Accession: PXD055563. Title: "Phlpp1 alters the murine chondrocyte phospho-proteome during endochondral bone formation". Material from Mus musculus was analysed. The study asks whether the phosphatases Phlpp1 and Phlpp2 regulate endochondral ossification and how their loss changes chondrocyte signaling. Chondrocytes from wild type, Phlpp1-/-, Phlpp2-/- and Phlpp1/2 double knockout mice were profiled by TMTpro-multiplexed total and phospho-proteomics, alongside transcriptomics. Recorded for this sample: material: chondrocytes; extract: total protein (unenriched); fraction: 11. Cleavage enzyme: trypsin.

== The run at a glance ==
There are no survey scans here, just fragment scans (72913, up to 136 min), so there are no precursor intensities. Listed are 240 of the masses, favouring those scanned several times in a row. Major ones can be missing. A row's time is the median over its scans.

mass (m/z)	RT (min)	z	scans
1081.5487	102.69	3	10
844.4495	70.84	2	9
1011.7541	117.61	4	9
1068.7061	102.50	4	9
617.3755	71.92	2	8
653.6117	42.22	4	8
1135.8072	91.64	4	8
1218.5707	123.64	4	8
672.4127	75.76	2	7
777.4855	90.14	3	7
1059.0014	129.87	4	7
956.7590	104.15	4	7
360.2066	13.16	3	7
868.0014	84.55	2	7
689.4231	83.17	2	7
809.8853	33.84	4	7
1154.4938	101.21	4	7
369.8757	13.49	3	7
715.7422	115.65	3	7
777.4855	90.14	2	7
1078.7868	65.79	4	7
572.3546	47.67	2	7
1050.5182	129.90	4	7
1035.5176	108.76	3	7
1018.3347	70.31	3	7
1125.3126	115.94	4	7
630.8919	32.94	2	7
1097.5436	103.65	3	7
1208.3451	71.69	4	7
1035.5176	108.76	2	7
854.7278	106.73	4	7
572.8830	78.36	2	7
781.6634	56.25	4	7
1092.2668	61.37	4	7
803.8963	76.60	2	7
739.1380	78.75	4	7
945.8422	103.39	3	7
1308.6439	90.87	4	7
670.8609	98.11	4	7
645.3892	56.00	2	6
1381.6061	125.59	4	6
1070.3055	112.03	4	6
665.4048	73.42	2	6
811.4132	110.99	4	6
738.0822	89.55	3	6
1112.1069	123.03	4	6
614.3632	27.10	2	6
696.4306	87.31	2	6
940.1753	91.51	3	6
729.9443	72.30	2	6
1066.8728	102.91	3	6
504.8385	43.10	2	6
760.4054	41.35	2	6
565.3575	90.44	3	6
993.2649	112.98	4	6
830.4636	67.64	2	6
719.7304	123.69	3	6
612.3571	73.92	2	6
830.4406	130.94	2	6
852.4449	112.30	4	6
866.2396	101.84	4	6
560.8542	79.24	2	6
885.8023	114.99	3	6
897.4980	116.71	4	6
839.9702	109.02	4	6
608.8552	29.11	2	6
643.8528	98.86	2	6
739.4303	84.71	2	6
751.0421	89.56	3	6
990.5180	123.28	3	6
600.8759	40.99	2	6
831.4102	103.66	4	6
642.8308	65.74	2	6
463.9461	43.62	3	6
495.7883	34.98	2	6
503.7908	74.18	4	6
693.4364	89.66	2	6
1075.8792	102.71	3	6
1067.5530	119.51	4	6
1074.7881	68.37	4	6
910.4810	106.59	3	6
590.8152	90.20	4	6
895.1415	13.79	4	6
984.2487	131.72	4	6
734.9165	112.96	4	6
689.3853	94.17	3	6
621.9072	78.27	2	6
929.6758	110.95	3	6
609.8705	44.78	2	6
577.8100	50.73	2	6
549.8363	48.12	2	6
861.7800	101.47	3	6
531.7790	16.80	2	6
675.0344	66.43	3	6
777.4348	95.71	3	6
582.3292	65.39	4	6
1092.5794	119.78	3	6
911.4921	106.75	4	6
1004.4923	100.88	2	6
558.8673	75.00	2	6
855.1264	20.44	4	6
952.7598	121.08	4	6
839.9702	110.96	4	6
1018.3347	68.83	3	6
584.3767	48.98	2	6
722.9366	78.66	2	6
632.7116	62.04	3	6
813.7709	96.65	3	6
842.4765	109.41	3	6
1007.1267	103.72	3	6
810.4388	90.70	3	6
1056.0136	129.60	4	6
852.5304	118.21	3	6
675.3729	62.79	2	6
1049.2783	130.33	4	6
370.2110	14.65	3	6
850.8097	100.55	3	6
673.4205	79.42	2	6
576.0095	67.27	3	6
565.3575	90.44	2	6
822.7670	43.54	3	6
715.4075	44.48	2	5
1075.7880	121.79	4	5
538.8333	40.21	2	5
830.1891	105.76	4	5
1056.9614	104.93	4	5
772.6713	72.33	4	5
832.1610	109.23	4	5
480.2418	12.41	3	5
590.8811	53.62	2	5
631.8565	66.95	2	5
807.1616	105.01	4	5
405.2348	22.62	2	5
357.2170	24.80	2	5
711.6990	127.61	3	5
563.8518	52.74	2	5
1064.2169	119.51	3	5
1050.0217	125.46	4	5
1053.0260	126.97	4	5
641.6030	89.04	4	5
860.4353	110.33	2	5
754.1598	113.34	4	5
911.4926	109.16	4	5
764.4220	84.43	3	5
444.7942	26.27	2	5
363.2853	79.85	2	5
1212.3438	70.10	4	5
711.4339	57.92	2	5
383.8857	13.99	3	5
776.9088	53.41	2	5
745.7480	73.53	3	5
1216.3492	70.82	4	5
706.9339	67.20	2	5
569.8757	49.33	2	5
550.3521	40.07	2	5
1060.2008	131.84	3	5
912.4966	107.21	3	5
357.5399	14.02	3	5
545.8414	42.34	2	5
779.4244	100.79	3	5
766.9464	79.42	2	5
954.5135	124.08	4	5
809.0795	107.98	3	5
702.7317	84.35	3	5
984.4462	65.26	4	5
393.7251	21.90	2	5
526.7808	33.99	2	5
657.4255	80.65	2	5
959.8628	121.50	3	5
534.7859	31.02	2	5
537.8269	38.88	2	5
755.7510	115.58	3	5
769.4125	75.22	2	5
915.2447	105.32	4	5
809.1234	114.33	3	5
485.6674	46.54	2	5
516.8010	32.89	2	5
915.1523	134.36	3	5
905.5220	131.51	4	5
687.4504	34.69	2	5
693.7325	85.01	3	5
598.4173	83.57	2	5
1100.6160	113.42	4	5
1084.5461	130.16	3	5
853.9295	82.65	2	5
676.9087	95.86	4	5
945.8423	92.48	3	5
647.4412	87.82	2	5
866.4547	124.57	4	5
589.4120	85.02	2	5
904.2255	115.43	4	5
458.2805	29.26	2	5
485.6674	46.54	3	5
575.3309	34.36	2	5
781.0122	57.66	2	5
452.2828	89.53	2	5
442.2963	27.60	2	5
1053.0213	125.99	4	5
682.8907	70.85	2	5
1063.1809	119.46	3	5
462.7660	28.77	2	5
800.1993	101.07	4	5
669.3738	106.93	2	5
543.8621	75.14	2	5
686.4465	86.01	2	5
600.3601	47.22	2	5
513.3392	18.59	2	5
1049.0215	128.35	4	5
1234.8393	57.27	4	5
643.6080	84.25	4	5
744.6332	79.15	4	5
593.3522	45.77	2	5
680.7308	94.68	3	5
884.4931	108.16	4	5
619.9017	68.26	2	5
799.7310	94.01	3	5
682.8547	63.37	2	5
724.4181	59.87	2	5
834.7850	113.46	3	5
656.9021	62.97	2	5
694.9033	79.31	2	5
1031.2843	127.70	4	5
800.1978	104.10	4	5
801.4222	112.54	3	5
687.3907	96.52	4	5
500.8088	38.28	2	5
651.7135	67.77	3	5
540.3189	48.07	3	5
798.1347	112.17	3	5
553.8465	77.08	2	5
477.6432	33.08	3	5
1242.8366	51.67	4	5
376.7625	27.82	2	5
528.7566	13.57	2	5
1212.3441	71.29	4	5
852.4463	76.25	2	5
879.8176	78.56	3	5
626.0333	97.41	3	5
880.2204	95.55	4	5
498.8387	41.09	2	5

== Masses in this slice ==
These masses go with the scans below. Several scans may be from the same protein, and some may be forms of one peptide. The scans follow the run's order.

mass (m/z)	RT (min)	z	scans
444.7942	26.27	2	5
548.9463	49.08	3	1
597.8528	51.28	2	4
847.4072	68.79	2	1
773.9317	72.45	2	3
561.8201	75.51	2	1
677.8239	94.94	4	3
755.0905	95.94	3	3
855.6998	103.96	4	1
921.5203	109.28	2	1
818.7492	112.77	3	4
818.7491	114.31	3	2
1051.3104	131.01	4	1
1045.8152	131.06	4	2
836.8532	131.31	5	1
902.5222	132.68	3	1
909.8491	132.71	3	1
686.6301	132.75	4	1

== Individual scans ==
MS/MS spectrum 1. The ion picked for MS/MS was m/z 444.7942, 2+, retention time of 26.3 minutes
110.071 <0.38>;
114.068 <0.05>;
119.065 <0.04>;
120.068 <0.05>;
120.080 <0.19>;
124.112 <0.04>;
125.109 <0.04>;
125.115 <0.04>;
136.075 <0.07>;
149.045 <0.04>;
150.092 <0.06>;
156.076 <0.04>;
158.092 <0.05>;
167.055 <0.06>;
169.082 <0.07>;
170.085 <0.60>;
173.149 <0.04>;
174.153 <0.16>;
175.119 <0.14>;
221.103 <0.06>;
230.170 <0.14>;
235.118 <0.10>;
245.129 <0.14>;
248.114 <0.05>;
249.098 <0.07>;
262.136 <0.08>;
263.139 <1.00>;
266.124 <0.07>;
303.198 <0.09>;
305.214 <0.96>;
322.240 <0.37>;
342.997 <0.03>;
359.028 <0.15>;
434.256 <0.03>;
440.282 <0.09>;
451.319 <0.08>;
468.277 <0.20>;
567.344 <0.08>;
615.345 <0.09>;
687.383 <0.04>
Suggested sequence: none found

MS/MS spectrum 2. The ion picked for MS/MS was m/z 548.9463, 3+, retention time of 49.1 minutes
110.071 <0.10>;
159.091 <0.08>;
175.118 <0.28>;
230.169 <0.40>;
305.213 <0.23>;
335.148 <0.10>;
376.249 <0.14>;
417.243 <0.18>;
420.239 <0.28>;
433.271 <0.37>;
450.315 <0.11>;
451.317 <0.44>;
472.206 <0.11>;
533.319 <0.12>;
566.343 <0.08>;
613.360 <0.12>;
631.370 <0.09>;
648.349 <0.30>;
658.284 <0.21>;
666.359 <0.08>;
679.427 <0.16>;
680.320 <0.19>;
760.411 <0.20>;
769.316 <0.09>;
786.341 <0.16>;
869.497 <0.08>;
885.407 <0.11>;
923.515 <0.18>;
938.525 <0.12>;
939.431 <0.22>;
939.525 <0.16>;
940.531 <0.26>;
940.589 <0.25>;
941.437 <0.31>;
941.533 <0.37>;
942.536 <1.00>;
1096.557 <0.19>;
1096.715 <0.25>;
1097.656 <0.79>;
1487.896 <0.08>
Suggested sequence: (+304.21)-AGPTEVQWHC(+57.02)R
ID confidence: near certain, 99%
Source protein: Bifunctional 3'-phosphoadenosine 5'-phosphosulfate synthase 2 (Papss2, O88428) (or a close relative)
Fragment annotation: immonium H = 110.071 | immonium W = 159.091 | y1 = 175.118 | intact tag = 305.213 | y2 = 335.148 | b1 = 376.249 | b2 = 433.271 | y3 = 472.206 | b4-H2O = 613.360 | b4 = 631.370 | y4 = 658.284 | b5 = 760.411 | y5-NH3 = 769.316 | y5 = 786.341 | y6 = 885.407

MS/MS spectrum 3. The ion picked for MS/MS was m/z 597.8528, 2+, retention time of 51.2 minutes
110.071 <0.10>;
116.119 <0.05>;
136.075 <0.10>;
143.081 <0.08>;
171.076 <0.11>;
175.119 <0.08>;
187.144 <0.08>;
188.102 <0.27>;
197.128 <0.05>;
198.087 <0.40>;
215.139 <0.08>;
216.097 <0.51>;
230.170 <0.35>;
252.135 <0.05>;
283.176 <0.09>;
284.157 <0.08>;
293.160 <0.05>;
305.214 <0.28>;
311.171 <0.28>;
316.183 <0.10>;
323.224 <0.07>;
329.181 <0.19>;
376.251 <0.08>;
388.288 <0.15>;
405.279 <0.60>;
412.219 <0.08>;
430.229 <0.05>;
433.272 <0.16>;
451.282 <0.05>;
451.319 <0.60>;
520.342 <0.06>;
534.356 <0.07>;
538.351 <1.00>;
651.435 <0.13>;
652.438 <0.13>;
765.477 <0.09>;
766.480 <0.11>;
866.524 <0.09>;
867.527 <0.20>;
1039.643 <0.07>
Suggested sequence: NTITNLSK(+304.21)
ID confidence: near certain, 99%
Source protein: DNA topoisomerase 1 (Top1, Q04750)
Fragment annotation: internal TI-CO = 187.144 | a2 = 188.102 | internal TI-H2O = 197.128 | b2-H2O = 198.087 | internal TI = 215.139 | b2 = 216.097 | intact tag = 305.214 | b3-H2O = 311.171 | internal TIT = 316.183 | b3 = 329.181 | b4-H2O = 412.219 | b4 = 430.229 | y1 = 451.319 | y2-H2O = 520.342 | y2 = 538.351 | y3 = 651.435 | y4 = 765.477 | y5 = 866.524

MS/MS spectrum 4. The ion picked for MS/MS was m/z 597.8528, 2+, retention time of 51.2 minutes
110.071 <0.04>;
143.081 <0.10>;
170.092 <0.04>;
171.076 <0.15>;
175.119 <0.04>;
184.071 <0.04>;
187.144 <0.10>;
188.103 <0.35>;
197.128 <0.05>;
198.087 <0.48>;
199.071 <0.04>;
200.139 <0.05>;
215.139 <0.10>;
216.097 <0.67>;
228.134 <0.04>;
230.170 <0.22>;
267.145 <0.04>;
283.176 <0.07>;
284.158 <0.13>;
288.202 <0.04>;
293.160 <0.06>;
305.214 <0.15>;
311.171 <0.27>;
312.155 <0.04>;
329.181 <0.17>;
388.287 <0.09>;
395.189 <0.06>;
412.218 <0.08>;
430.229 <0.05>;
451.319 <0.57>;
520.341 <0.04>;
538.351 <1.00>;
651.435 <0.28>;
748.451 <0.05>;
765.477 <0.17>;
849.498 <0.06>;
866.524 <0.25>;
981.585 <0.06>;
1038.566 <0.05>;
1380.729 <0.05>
Same precursor as scan 3 and at about the same time. Shared peaks include scan 3's b2, b3, b4, y1, y2, y3, y4 and y5.
Suggested sequence: NTITNLSK(+304.21)
ID confidence: near certain, 99%
Source protein: DNA topoisomerase 1 (Top1, Q04750)
Fragment annotation: internal TI-CO = 187.144 | a2 = 188.103 | internal TI-H2O = 197.128 | b2-H2O = 198.087 | b2-NH3 = 199.071 | internal NL-CO = 200.139 | internal TI = 215.139 | b2 = 216.097 | internal NL = 228.134 | intact tag = 305.214 | b3-H2O = 311.171 | b3-NH3 = 312.155 | b3 = 329.181 | b4-H2O = 412.218 | b4 = 430.229 | y1 = 451.319 | y2-H2O = 520.341 | y2 = 538.351 | y3 = 651.435 | y4-NH3 = 748.451 | y4 = 765.477 | y5-NH3 = 849.498 | y5 = 866.524

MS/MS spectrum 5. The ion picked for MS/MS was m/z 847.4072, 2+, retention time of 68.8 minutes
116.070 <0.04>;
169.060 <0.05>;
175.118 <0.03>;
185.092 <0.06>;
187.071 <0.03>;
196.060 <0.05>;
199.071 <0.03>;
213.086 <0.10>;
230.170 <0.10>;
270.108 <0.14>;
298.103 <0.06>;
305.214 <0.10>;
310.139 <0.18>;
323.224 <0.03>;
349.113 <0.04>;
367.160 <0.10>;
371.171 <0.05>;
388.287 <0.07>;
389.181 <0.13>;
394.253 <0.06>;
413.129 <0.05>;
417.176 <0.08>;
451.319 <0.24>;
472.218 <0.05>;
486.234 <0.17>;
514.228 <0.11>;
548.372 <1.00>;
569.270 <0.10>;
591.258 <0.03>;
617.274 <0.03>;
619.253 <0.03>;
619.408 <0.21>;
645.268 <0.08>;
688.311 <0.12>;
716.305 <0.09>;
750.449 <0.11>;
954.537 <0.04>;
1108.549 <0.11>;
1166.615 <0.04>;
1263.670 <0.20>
Suggested sequence: EGEDPPDGFMAPK(+304.21)
ID confidence: near certain, 99%
Source protein: Bifunctional 3'-phosphoadenosine 5'-phosphosulfate synthase 2 (Papss2, O88428)
Fragment annotation: b2-H2O = 169.060 | internal DP-CO = 185.092 | b2 = 187.071 | internal DP = 213.086 | internal PDG = 270.108 | b3-H2O = 298.103 | intact tag = 305.214 | internal DPP = 310.139 | internal PPDG = 367.160 | b4-H2O = 413.129 | internal PDGF = 417.176 | y1 = 451.319 | internal PPDGF = 514.228 | y2 = 548.372 | internal PDGFMA = 619.253 | y3 = 619.408 | internal PPDGFM = 645.268 | y4 = 750.449 | y6 = 954.537 | y8 = 1166.615 | y9 = 1263.670

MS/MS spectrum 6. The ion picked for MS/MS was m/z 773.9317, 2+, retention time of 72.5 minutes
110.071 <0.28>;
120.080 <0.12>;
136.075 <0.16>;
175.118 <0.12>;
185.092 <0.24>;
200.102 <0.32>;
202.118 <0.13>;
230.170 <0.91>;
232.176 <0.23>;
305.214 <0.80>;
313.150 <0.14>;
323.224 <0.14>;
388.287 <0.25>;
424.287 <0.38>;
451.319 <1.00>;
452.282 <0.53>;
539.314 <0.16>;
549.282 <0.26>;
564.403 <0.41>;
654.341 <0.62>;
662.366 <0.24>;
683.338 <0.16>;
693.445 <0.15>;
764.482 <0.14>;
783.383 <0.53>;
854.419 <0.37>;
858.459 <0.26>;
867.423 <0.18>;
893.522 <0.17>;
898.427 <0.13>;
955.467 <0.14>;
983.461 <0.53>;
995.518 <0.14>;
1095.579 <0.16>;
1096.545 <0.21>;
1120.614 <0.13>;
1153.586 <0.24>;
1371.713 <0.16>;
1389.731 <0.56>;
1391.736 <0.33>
Suggested sequence: (+304.21)-FSDEAELK(+304.21)
ID confidence: near certain, 99%
Source protein: Neogenin (Neo1, P97798)
Fragment annotation: immonium F = 120.080 | intact tag = 305.214 | a1 = 424.287 | y1 = 451.319 | b1 = 452.282 | b2 = 539.314 | y2 = 564.403 | b3 = 654.341 | y3 = 693.445 | y4 = 764.482 | b4 = 783.383 | b5 = 854.419 | y5 = 893.522 | a6 = 955.467 | b6 = 983.461 | y7 = 1095.579 | b7 = 1096.545

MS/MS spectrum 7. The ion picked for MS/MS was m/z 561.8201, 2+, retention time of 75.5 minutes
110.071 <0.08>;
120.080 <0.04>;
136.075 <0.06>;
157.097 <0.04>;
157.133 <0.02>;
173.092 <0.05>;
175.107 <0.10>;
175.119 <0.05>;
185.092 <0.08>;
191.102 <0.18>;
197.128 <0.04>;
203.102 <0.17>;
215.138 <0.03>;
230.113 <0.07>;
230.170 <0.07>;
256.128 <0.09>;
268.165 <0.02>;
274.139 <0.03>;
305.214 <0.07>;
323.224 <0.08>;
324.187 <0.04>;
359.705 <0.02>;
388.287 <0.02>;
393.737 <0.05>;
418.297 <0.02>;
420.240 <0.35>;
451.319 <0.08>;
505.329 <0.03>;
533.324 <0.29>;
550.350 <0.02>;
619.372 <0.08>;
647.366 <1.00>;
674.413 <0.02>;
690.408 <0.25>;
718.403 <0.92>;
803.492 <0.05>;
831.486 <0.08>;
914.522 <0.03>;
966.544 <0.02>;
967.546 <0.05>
Suggested sequence: (+304.21)-DLNAITTA
ID confidence: near certain, 99%
Source protein: Neogenin (Neo1, P97798)
Fragment annotation: y2-H2O = 173.092 | internal TT-CO = 175.107 | internal TT-H2O = 185.092 | y2 = 191.102 | internal IT-H2O = 197.128 | internal TT = 203.102 | internal IT = 215.138 | y3-H2O = 274.139 | intact tag = 305.214 | b1 = 420.240 | a2 = 505.329 | b2 = 533.324 | a3 = 619.372 | b3 = 647.366 | a4 = 690.408 | b4 = 718.403 | a5 = 803.492 | b5 = 831.486 | b6-H2O = 914.522

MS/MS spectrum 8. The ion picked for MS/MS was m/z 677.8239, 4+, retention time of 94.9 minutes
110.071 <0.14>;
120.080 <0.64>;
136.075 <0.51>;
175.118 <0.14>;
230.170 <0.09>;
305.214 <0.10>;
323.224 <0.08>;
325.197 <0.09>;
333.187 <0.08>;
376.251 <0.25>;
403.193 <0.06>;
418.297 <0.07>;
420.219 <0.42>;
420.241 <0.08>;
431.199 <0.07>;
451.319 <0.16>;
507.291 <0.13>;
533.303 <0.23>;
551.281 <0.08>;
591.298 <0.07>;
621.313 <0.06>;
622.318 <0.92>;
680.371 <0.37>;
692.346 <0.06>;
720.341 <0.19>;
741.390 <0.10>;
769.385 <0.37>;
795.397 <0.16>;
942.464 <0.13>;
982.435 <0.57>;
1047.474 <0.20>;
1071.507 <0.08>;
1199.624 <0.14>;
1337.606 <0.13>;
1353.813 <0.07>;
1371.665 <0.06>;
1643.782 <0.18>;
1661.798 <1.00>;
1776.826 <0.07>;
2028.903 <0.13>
Suggested sequence: (+304.21)-AMDFYDPARHEEFDFISGTR
ID confidence: near certain, 99%
Source protein: Bifunctional 3'-phosphoadenosine 5'-phosphosulfate synthase 2 (Papss2, O88428)
Fragment annotation: immonium H = 110.071 | immonium F = 120.080 | immonium Y = 136.075 | y1 = 175.118 | intact tag = 305.214 | internal PAR = 325.197 | y3 = 333.187 | b1 = 376.251 | y4-NH3 = 403.193 | y4 = 420.219 | b2 = 507.291 | y5 = 533.303 | internal PARHE = 591.298 | b3 = 622.318 | y6 = 680.371 | internal PARHEE = 720.341 | a4 = 741.390 | b4 = 769.385 | y7 = 795.397 | y8 = 942.464 | b6 = 1047.474 | y9 = 1071.507 | y11 = 1337.606 | b9 = 1371.665 | y14-H2O = 1643.782 | y14 = 1661.798 | y15 = 1776.826 | b14 = 2028.903

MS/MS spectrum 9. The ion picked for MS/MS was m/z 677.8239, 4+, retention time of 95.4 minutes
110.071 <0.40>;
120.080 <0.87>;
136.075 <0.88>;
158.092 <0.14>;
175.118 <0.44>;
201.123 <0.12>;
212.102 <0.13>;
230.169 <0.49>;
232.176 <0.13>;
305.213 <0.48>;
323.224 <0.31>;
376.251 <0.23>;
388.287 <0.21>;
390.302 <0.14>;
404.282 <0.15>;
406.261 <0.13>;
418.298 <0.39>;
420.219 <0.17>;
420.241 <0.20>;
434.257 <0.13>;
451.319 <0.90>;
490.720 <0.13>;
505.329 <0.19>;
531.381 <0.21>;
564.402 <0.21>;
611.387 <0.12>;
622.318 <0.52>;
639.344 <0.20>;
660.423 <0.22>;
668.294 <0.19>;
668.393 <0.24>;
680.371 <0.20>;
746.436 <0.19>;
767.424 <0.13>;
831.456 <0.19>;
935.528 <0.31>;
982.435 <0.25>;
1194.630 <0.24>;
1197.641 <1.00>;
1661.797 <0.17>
The same precursor as scan 8. The peaks in common include scan 8's b1, b3, y1, y4, y6 and y14.
Suggested sequence: (+304.21)-AMDFYDPARHEEFDFISGTR
ID confidence: very likely, 90%
Source protein: Bifunctional 3'-phosphoadenosine 5'-phosphosulfate synthase 2 (Papss2, O88428)
Fragment annotation: immonium H = 110.071 | immonium F = 120.080 | immonium Y = 136.075 | y1-NH3 = 158.092 | y1 = 175.118 | intact tag = 305.213 | b1 = 376.251 | y4 = 420.219 | b3 = 622.318 | y6 = 680.371 | y14 = 1661.797

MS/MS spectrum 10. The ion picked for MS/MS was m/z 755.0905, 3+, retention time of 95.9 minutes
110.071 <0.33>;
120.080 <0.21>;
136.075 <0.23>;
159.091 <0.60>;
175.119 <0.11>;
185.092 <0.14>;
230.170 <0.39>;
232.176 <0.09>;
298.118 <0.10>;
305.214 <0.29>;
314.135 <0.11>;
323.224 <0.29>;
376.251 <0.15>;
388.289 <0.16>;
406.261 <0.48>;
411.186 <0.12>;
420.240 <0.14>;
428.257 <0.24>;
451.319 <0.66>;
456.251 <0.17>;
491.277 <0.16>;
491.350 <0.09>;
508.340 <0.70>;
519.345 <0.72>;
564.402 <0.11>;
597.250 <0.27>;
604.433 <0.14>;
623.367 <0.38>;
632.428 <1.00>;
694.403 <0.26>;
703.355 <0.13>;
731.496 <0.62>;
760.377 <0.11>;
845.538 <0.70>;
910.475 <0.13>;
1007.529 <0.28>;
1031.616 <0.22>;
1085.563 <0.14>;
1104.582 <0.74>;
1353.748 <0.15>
Suggested sequence: (+304.21)-TIIVNWQPPSEAN(+0.98)GK(+304.21)
ID confidence: near certain, 99%
Source protein: Neogenin (Neo1, P97798)
Fragment annotation: immonium W = 159.091 | internal PS = 185.092 | intact tag = 305.214 | internal PSE = 314.135 | b1 = 406.261 | internal PPSE = 411.186 | y1 = 451.319 | a2 = 491.350 | y2 = 508.340 | b2 = 519.345 | internal PPSEAN(+0.98) = 597.250 | a3 = 604.433 | y3 = 623.367 | b3 = 632.428 | y4 = 694.403 | b4 = 731.496 | b5 = 845.538 | y6 = 910.475 | y7 = 1007.529 | b6 = 1031.616 | y8 = 1104.582

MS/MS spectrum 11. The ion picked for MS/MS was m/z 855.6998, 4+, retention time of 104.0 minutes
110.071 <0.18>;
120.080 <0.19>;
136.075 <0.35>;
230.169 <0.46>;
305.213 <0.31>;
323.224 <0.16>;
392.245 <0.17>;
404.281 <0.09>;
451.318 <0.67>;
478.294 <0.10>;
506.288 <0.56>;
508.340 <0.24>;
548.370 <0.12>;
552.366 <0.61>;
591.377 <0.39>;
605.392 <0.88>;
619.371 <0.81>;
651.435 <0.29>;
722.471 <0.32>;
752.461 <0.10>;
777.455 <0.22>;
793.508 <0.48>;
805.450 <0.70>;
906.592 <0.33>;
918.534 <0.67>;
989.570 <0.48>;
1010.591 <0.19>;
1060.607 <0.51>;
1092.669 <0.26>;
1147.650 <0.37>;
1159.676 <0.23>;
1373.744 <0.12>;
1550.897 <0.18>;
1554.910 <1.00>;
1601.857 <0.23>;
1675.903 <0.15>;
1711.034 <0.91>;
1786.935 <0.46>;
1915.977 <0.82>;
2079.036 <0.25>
Suggested sequence: (+304.21)-VEHINLHPELDGQEYVVEFDFPGK(+304.21)
ID confidence: near certain, 99%
Source protein: DNA topoisomerase 1 (Top1, Q04750)
Fragment annotation: immonium H = 110.071 | immonium F = 120.080 | immonium Y = 136.075 | intact tag = 305.213 | b1 = 404.281 | y1 = 451.318 | y2 = 508.340 | y3 = 605.392 | y4 = 752.461 | b6 = 1010.591 | b7 = 1147.650 | b9 = 1373.744 | b11 = 1601.857 | b13 = 1786.935 | b14 = 1915.977 | b15 = 2079.036

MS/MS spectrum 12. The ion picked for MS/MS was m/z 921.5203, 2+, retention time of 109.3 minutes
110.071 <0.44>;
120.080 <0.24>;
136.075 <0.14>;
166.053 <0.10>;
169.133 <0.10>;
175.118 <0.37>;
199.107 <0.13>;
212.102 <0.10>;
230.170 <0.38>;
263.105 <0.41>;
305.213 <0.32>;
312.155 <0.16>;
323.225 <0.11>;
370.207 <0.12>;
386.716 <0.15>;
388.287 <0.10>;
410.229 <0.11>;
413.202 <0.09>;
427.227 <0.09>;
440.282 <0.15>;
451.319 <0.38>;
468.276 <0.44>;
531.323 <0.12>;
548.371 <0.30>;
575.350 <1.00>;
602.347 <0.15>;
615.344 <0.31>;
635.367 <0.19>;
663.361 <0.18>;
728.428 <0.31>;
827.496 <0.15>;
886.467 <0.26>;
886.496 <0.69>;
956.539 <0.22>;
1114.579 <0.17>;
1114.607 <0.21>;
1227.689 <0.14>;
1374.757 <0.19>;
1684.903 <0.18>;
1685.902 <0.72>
Suggested sequence: (+304.21)-YFLVEPVDTLSVR
ID confidence: near certain, 99%
Source protein: Neogenin (Neo1, P97798)
Fragment annotation: immonium F = 120.080 | immonium Y = 136.075 | y1 = 175.118 | intact tag = 305.213 | internal PVD = 312.155 | y7-NH3^2 = 386.716 | internal PVDT = 413.202 | a1 = 440.282 | b1 = 468.276 | y5 = 575.350 | b2 = 615.344 | b3 = 728.428 | b4 = 827.496 | y8 = 886.496 | b5 = 956.539 | y10 = 1114.607 | y11 = 1227.689 | y12 = 1374.757

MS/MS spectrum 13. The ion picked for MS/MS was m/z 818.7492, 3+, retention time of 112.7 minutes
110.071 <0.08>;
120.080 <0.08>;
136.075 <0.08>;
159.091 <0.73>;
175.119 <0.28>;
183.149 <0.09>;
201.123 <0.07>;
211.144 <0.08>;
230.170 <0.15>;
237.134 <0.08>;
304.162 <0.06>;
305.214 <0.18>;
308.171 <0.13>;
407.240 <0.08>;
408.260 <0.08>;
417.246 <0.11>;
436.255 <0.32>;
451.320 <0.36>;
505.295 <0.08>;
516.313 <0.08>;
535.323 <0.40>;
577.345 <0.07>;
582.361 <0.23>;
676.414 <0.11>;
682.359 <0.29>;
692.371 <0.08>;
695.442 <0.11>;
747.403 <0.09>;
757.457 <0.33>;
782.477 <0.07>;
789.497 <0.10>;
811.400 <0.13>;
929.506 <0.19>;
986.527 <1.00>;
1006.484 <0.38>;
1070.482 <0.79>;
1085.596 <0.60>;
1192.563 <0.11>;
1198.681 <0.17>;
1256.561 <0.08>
Suggested sequence: (+304.21)-MVM(+15.99)ESGDWLVGGDLQVLER
ID confidence: near certain, 99%
Source protein: Bifunctional 3'-phosphoadenosine 5'-phosphosulfate synthase 2 (Papss2, O88428)
Fragment annotation: immonium W = 159.091 | y1 = 175.119 | y2 = 304.162 | intact tag = 305.214 | a1 = 408.260 | y3 = 417.246 | b1 = 436.255 | y4 = 516.313 | b2 = 535.323 | b3 = 682.359 | b4-CH4SO = 747.403 | y6 = 757.457 | b4 = 811.400 | y8 = 929.506 | y9 = 986.527 | b7-CH4SO = 1006.484 | b7 = 1070.482 | y10 = 1085.596 | b8-CH4SO = 1192.563 | y11 = 1198.681 | b8 = 1256.561

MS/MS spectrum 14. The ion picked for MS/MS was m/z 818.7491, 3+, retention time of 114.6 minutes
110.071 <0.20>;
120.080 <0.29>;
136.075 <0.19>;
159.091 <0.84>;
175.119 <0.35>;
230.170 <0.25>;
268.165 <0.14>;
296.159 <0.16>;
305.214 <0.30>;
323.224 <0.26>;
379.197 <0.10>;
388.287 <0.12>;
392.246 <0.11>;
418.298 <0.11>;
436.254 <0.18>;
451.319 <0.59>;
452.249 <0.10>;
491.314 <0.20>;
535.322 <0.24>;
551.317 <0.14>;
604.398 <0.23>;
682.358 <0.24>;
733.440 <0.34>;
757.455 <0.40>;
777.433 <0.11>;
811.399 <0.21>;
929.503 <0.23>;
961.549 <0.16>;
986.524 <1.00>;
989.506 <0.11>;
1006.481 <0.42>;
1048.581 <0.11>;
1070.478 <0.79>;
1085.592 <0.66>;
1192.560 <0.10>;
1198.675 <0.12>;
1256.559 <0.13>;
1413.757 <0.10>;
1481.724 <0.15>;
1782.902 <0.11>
The same precursor as scan 13, but 2 min later. Shared peaks include that scan's b7, b8, y1, y6, y8, y9, y10 and y11.
Suggested sequence: (+304.21)-MVM(+15.99)ESGDWLVGGDLQVLER
ID confidence: likely, 70%
Also possible: (+304.21)-M(+15.99)VMESGDWLVGGDLQVLER - long shot, 25%
The peaks do not settle the modification site.
Source protein: Bifunctional 3'-phosphoadenosine 5'-phosphosulfate synthase 2 (Papss2, O88428)
Fragment annotation, assuming the first: immonium W = 159.091 | y1 = 175.119 | intact tag = 305.214 | b1 = 436.254 | b2 = 535.322 | b3 = 682.358 | y6 = 757.455 | b4 = 811.399 | y8 = 929.503 | y9 = 986.524 | b7-CH4SO = 1006.481 | b7 = 1070.478 | y10 = 1085.592 | b8-CH4SO = 1192.560 | y11 = 1198.675 | b8 = 1256.559

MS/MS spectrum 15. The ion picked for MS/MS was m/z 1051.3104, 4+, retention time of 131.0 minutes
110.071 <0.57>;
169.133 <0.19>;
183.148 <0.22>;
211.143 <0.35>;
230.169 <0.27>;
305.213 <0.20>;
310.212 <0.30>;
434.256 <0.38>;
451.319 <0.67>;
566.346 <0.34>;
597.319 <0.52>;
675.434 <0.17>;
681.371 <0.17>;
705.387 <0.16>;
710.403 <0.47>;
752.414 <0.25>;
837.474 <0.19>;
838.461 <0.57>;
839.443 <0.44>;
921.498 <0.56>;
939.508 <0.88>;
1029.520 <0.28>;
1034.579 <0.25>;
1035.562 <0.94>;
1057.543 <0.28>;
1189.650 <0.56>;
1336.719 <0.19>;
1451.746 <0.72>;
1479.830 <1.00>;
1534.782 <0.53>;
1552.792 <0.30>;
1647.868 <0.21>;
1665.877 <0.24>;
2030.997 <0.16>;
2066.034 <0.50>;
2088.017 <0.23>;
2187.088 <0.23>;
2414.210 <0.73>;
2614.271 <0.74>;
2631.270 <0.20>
Suggested sequence: (+304.21)-EYLQTLHFDTLLDDGVINMSIPIVLPVSADDK(+304.21) with a sodium ion in place of a proton (+21.982 Da); the site is not settled
ID confidence: very likely, 90%
Source protein: a variant or close relative of Bifunctional 3'-phosphoadenosine 5'-phosphosulfate synthase 2 (Papss2, O88428)
Fragment annotation: immonium H = 110.071 | internal IP-CO = 183.148 | internal IP = 211.143 | intact tag = 305.213 | internal PIV = 310.212 | b1 = 434.256 | y1 = 451.319 | y2 = 566.346 | b2 = 597.319 | y3 = 681.371 | b3 = 710.403 | y4 = 752.414 | b4 = 838.461 | y5 = 839.443 | b5-H2O = 921.498 | b5 = 939.508 | b6-H2O = 1034.579 | y7 = 1035.562 | b7 = 1189.650 | b8 = 1336.719 | b9 = 1451.746 | b10-H2O = 1534.782 | b10 = 1552.792 | b11-H2O = 1647.868 | b11 = 1665.877 | b14 = 2030.997 | b15 = 2088.017 | b16 = 2187.088 | b18 = 2414.210 | b20-H2O = 2614.271

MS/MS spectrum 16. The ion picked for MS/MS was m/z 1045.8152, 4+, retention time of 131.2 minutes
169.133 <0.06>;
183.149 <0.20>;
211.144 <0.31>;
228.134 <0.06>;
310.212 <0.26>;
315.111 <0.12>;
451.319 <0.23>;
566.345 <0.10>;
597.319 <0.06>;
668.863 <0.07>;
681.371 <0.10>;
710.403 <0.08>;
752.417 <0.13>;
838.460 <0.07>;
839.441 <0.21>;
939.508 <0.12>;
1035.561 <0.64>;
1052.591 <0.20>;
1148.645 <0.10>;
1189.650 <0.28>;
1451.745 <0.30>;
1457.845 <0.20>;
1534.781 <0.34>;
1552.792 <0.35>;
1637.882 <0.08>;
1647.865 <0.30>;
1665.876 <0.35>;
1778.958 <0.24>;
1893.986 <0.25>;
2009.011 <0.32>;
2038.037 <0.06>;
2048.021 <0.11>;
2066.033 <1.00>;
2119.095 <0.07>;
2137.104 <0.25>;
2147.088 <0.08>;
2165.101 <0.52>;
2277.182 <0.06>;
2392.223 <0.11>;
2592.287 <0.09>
Compared with scan 15, the neutral mass is about 21.98 Da lighter. Recurring here: scan 15's b9, b10, b11, y1, y2, y3, y5 and y7. Moved by the same mass: scan 15's b14 to 2009.011, b15 to 2066.033, b16 to 2165.101, b18 to 2392.223.
Suggested sequence: (+304.21)-EYLQTLHFDTLLDDGVINMSIPIVLPVSADDK(+304.21)
ID confidence: near certain, 99%
Source protein: a variant or close relative of Bifunctional 3'-phosphoadenosine 5'-phosphosulfate synthase 2 (Papss2, O88428)
Fragment annotation: internal IP-CO = 183.149 | internal IP = 211.144 | internal IN = 228.134 | internal PIV = 310.212 | y1 = 451.319 | y2 = 566.345 | b2 = 597.319 | b8^2 = 668.863 | y3 = 681.371 | b3 = 710.403 | b4 = 838.460 | y5 = 839.441 | b5 = 939.508 | y7 = 1035.561 | b6 = 1052.591 | y8 = 1148.645 | b7 = 1189.650 | b9 = 1451.745 | y11 = 1457.845 | b10-H2O = 1534.781 | b10 = 1552.792 | a11 = 1637.882 | b11-H2O = 1647.865 | b11 = 1665.876 | b12 = 1778.958 | b13 = 1893.986 | b14 = 2009.011 | a15 = 2038.037 | b15-H2O = 2048.021 | b15 = 2066.033 | a16 = 2137.104 | b16-H2O = 2147.088 | b16 = 2165.101 | b18 = 2392.223 | b20-H2O = 2592.287

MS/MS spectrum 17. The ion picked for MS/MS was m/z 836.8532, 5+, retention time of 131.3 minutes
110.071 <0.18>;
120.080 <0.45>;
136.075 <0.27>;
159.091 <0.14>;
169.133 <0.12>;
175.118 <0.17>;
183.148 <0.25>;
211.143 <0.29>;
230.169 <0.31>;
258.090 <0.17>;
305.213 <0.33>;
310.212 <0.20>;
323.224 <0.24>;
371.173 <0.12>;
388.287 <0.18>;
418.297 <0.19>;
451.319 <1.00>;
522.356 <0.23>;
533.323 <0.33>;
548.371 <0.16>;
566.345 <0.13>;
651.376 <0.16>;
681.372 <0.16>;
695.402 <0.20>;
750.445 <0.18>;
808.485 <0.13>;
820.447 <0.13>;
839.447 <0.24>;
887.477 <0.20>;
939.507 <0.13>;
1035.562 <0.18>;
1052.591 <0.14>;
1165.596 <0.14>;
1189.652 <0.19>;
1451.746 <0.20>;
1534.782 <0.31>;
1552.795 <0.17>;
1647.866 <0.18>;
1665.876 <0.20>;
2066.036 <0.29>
The same neutral mass as scan 16, in a different charge state and at about the same time. Recurring here: that scan's b10, b11, b15, y1, y2, y3, y5 and y7.
Suggested sequence: (+304.21)-EYLQTLHFDTLLDDGVINMSIPIVLPVSADDK(+304.21)
ID confidence: very likely, 90%
Source protein: a variant or close relative of Bifunctional 3'-phosphoadenosine 5'-phosphosulfate synthase 2 (Papss2, O88428)
Fragment annotation: immonium H = 110.071 | immonium F = 120.080 | immonium Y = 136.075 | internal IP-CO = 183.148 | internal IP = 211.143 | intact tag = 305.213 | internal PIV = 310.212 | y1 = 451.319 | y2 = 566.345 | y3 = 681.372 | b4-H2O = 820.447 | y5 = 839.447 | b5 = 939.507 | y7 = 1035.562 | b6 = 1052.591 | b7 = 1189.652 | b9 = 1451.746 | b10-H2O = 1534.782 | b10 = 1552.795 | b11-H2O = 1647.866 | b11 = 1665.876 | b15 = 2066.036

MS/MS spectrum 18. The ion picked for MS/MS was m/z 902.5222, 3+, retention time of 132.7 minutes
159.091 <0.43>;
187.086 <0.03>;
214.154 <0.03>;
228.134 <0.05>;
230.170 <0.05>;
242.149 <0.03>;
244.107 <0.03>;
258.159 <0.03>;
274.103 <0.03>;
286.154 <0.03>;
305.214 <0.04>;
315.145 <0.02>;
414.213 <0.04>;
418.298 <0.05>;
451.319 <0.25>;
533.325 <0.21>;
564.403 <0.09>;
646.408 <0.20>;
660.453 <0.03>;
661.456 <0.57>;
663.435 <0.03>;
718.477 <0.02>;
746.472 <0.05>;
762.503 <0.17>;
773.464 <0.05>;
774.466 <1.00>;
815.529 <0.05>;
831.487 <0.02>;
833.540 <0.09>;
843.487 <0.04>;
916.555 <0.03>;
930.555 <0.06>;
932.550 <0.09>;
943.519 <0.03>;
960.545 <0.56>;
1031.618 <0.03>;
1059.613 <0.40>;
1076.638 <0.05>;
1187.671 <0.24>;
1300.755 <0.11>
Suggested sequence: (+304.21)-LDLQWVQILSEGWATPLK(+304.21)
ID confidence: near certain, 99%
Source protein: Bifunctional 3'-phosphoadenosine 5'-phosphosulfate synthase 2 (Papss2, O88428)
Fragment annotation: immonium W = 159.091 | internal LQ-CO = 214.154 | internal VQ = 228.134 | internal LQ = 242.149 | internal GW = 244.107 | internal WV-CO = 258.159 | internal SEG = 274.103 | internal WV = 286.154 | intact tag = 305.214 | internal QW = 315.145 | internal QWV = 414.213 | b1 = 418.298 | y1 = 451.319 | b2 = 533.325 | y2 = 564.403 | b3 = 646.408 | y3 = 661.456 | a4 = 746.472 | y4 = 762.503 | b4 = 774.466 | y5-H2O = 815.529 | y5 = 833.540 | a5 = 932.550 | b5-NH3 = 943.519 | b5 = 960.545 | a6 = 1031.618 | b6 = 1059.613 | y7 = 1076.638 | b7 = 1187.671 | b8 = 1300.755

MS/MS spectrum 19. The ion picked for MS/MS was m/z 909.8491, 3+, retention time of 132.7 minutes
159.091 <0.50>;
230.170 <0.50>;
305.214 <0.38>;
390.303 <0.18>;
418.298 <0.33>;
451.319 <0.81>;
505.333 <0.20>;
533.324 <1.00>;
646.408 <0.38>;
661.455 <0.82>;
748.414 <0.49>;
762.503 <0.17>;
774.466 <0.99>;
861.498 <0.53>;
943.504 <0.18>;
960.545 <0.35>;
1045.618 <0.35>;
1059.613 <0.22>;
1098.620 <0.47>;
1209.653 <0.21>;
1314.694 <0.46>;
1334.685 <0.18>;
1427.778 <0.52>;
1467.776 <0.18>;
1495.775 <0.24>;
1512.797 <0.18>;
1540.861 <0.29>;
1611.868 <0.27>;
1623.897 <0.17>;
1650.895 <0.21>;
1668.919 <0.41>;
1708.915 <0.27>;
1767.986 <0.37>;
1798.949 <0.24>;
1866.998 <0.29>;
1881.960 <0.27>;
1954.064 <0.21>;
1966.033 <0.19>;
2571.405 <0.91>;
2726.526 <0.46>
Against scan 18, this peptide measures about 21.98 Da heavier. Recurring here: scan 18's b2, b3, b4, b5, b6, y1, y3 and y4.
Suggested sequence: (+304.21)-LDLQWVQILSEGWATPLK(+304.21) with a sodium ion in place of a proton (+21.982 Da) (unlocalised)
ID confidence: very likely, 90%
Source protein: Bifunctional 3'-phosphoadenosine 5'-phosphosulfate synthase 2 (Papss2, O88428)
Fragment annotation: immonium W = 159.091 | intact tag = 305.214 | a1 = 390.303 | b1 = 418.298 | y1 = 451.319 | a2 = 505.333 | b2 = 533.324 | b3 = 646.408 | y3 = 661.455 | y4 = 762.503 | b4 = 774.466 | b5 = 960.545 | b6 = 1059.613 | y8-H2O = 1209.653 | y9 = 1314.694 | y10 = 1427.778 | y11 = 1540.861 | y12 = 1668.919 | b12 = 1708.915 | y13 = 1767.986 | y14 = 1954.064 | b14 = 1966.033

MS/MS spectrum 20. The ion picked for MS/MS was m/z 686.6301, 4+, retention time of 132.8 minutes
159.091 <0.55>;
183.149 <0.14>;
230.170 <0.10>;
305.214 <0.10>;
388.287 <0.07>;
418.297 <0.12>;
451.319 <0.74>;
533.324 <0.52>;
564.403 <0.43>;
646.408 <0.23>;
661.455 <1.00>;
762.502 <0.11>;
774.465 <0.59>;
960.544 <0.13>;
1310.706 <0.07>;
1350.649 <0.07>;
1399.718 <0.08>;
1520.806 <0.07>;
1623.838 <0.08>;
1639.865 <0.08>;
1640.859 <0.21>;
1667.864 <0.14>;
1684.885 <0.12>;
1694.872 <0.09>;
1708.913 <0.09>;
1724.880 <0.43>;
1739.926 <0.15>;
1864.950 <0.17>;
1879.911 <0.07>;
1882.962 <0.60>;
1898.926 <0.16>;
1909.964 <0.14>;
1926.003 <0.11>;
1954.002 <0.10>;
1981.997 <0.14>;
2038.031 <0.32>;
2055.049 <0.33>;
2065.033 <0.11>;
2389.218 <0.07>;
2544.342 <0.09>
Against scan 18, the neutral mass is about 37.95 Da heavier. Shared peaks include that scan's b2, b3, b4, b5, y1, y2, y3 and y4.
Suggested sequence: (+304.21)-LDLQWVQILSEGWATPLK(+304.21) + a calcium ion in place of two protons (+37.947 Da) (site open)
ID confidence: very likely, 90%
Source protein: Bifunctional 3'-phosphoadenosine 5'-phosphosulfate synthase 2 (Papss2, O88428)
Fragment annotation: immonium W = 159.091 | intact tag = 305.214 | b1 = 418.297 | y1 = 451.319 | b2 = 533.324 | y2 = 564.403 | b3 = 646.408 | y3 = 661.455 | y4 = 762.502 | b4 = 774.465 | b5 = 960.544 | a11 = 1639.865 | b11 = 1667.864 | y12 = 1684.885 | b12 = 1724.880 | a14 = 1954.002 | b14 = 1981.997 | b15-H2O = 2065.033

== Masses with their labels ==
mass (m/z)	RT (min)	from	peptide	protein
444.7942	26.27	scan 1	unknown	-
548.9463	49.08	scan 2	(+304.21)-AGPTEVQWHC(+57.02)R	Papss2 (or a close relative)
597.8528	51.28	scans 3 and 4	NTITNLSK(+304.21)	Top1
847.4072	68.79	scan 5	EGEDPPDGFMAPK(+304.21)	Papss2
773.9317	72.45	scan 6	(+304.21)-FSDEAELK(+304.21)	Neo1
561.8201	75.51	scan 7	(+304.21)-DLNAITTA	Neo1
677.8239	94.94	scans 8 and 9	(+304.21)-AMDFYDPARHEEFDFISGTR	Papss2
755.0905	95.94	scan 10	(+304.21)-TIIVNWQPPSEAN(+0.98)GK(+304.21)	Neo1
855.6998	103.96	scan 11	(+304.21)-VEHINLHPELDGQEYVVEFDFPGK(+304.21)	Top1
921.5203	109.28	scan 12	(+304.21)-YFLVEPVDTLSVR	Neo1
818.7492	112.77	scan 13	(+304.21)-MVM(+15.99)ESGDWLVGGDLQVLER	Papss2
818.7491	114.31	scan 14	(+304.21)-MVM(+15.99)ESGDWLVGGDLQVLER (site uncertain)	Papss2
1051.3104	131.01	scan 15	(+304.21)-EYLQTLHFDTLLDDGVINMSIPIVLPVSADDK(+304.21) + a sodium ion in place of a proton (+21.982 Da) (site open)	a variant or close relative of Papss2
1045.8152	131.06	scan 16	(+304.21)-EYLQTLHFDTLLDDGVINMSIPIVLPVSADDK(+304.21)	a variant or close relative of Papss2
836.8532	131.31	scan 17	(+304.21)-EYLQTLHFDTLLDDGVINMSIPIVLPVSADDK(+304.21)	a variant or close relative of Papss2
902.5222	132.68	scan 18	(+304.21)-LDLQWVQILSEGWATPLK(+304.21)	Papss2
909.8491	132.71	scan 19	(+304.21)-LDLQWVQILSEGWATPLK(+304.21) plus a sodium ion in place of a proton (+21.982 Da), site not determined	Papss2
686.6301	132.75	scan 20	(+304.21)-LDLQWVQILSEGWATPLK(+304.21), carrying a calcium ion in place of two protons (+37.947 Da) at an undetermined site	Papss2

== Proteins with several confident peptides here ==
- Scans 2, 5, 8, 9, 13, 14, 15, 16, 17, 18, 19 and 20: 6 peptides of Bifunctional 3'-phosphoadenosine 5'-phosphosulfate synthase 2 (Papss2, O88428) or of its close relatives.
- Scans 3, 4 and 11: 2 peptides of DNA topoisomerase 1 (Top1, Q04750). These scans cover residues 294-301 and 511-534 of its 767 residues.
- Scans 6, 7, 10 and 12: 4 peptides of Neogenin (Neo1, P97798). These scans cover residues 65-77, 242-249, 1003-1017 and 1485-1492 of its 1492 residues.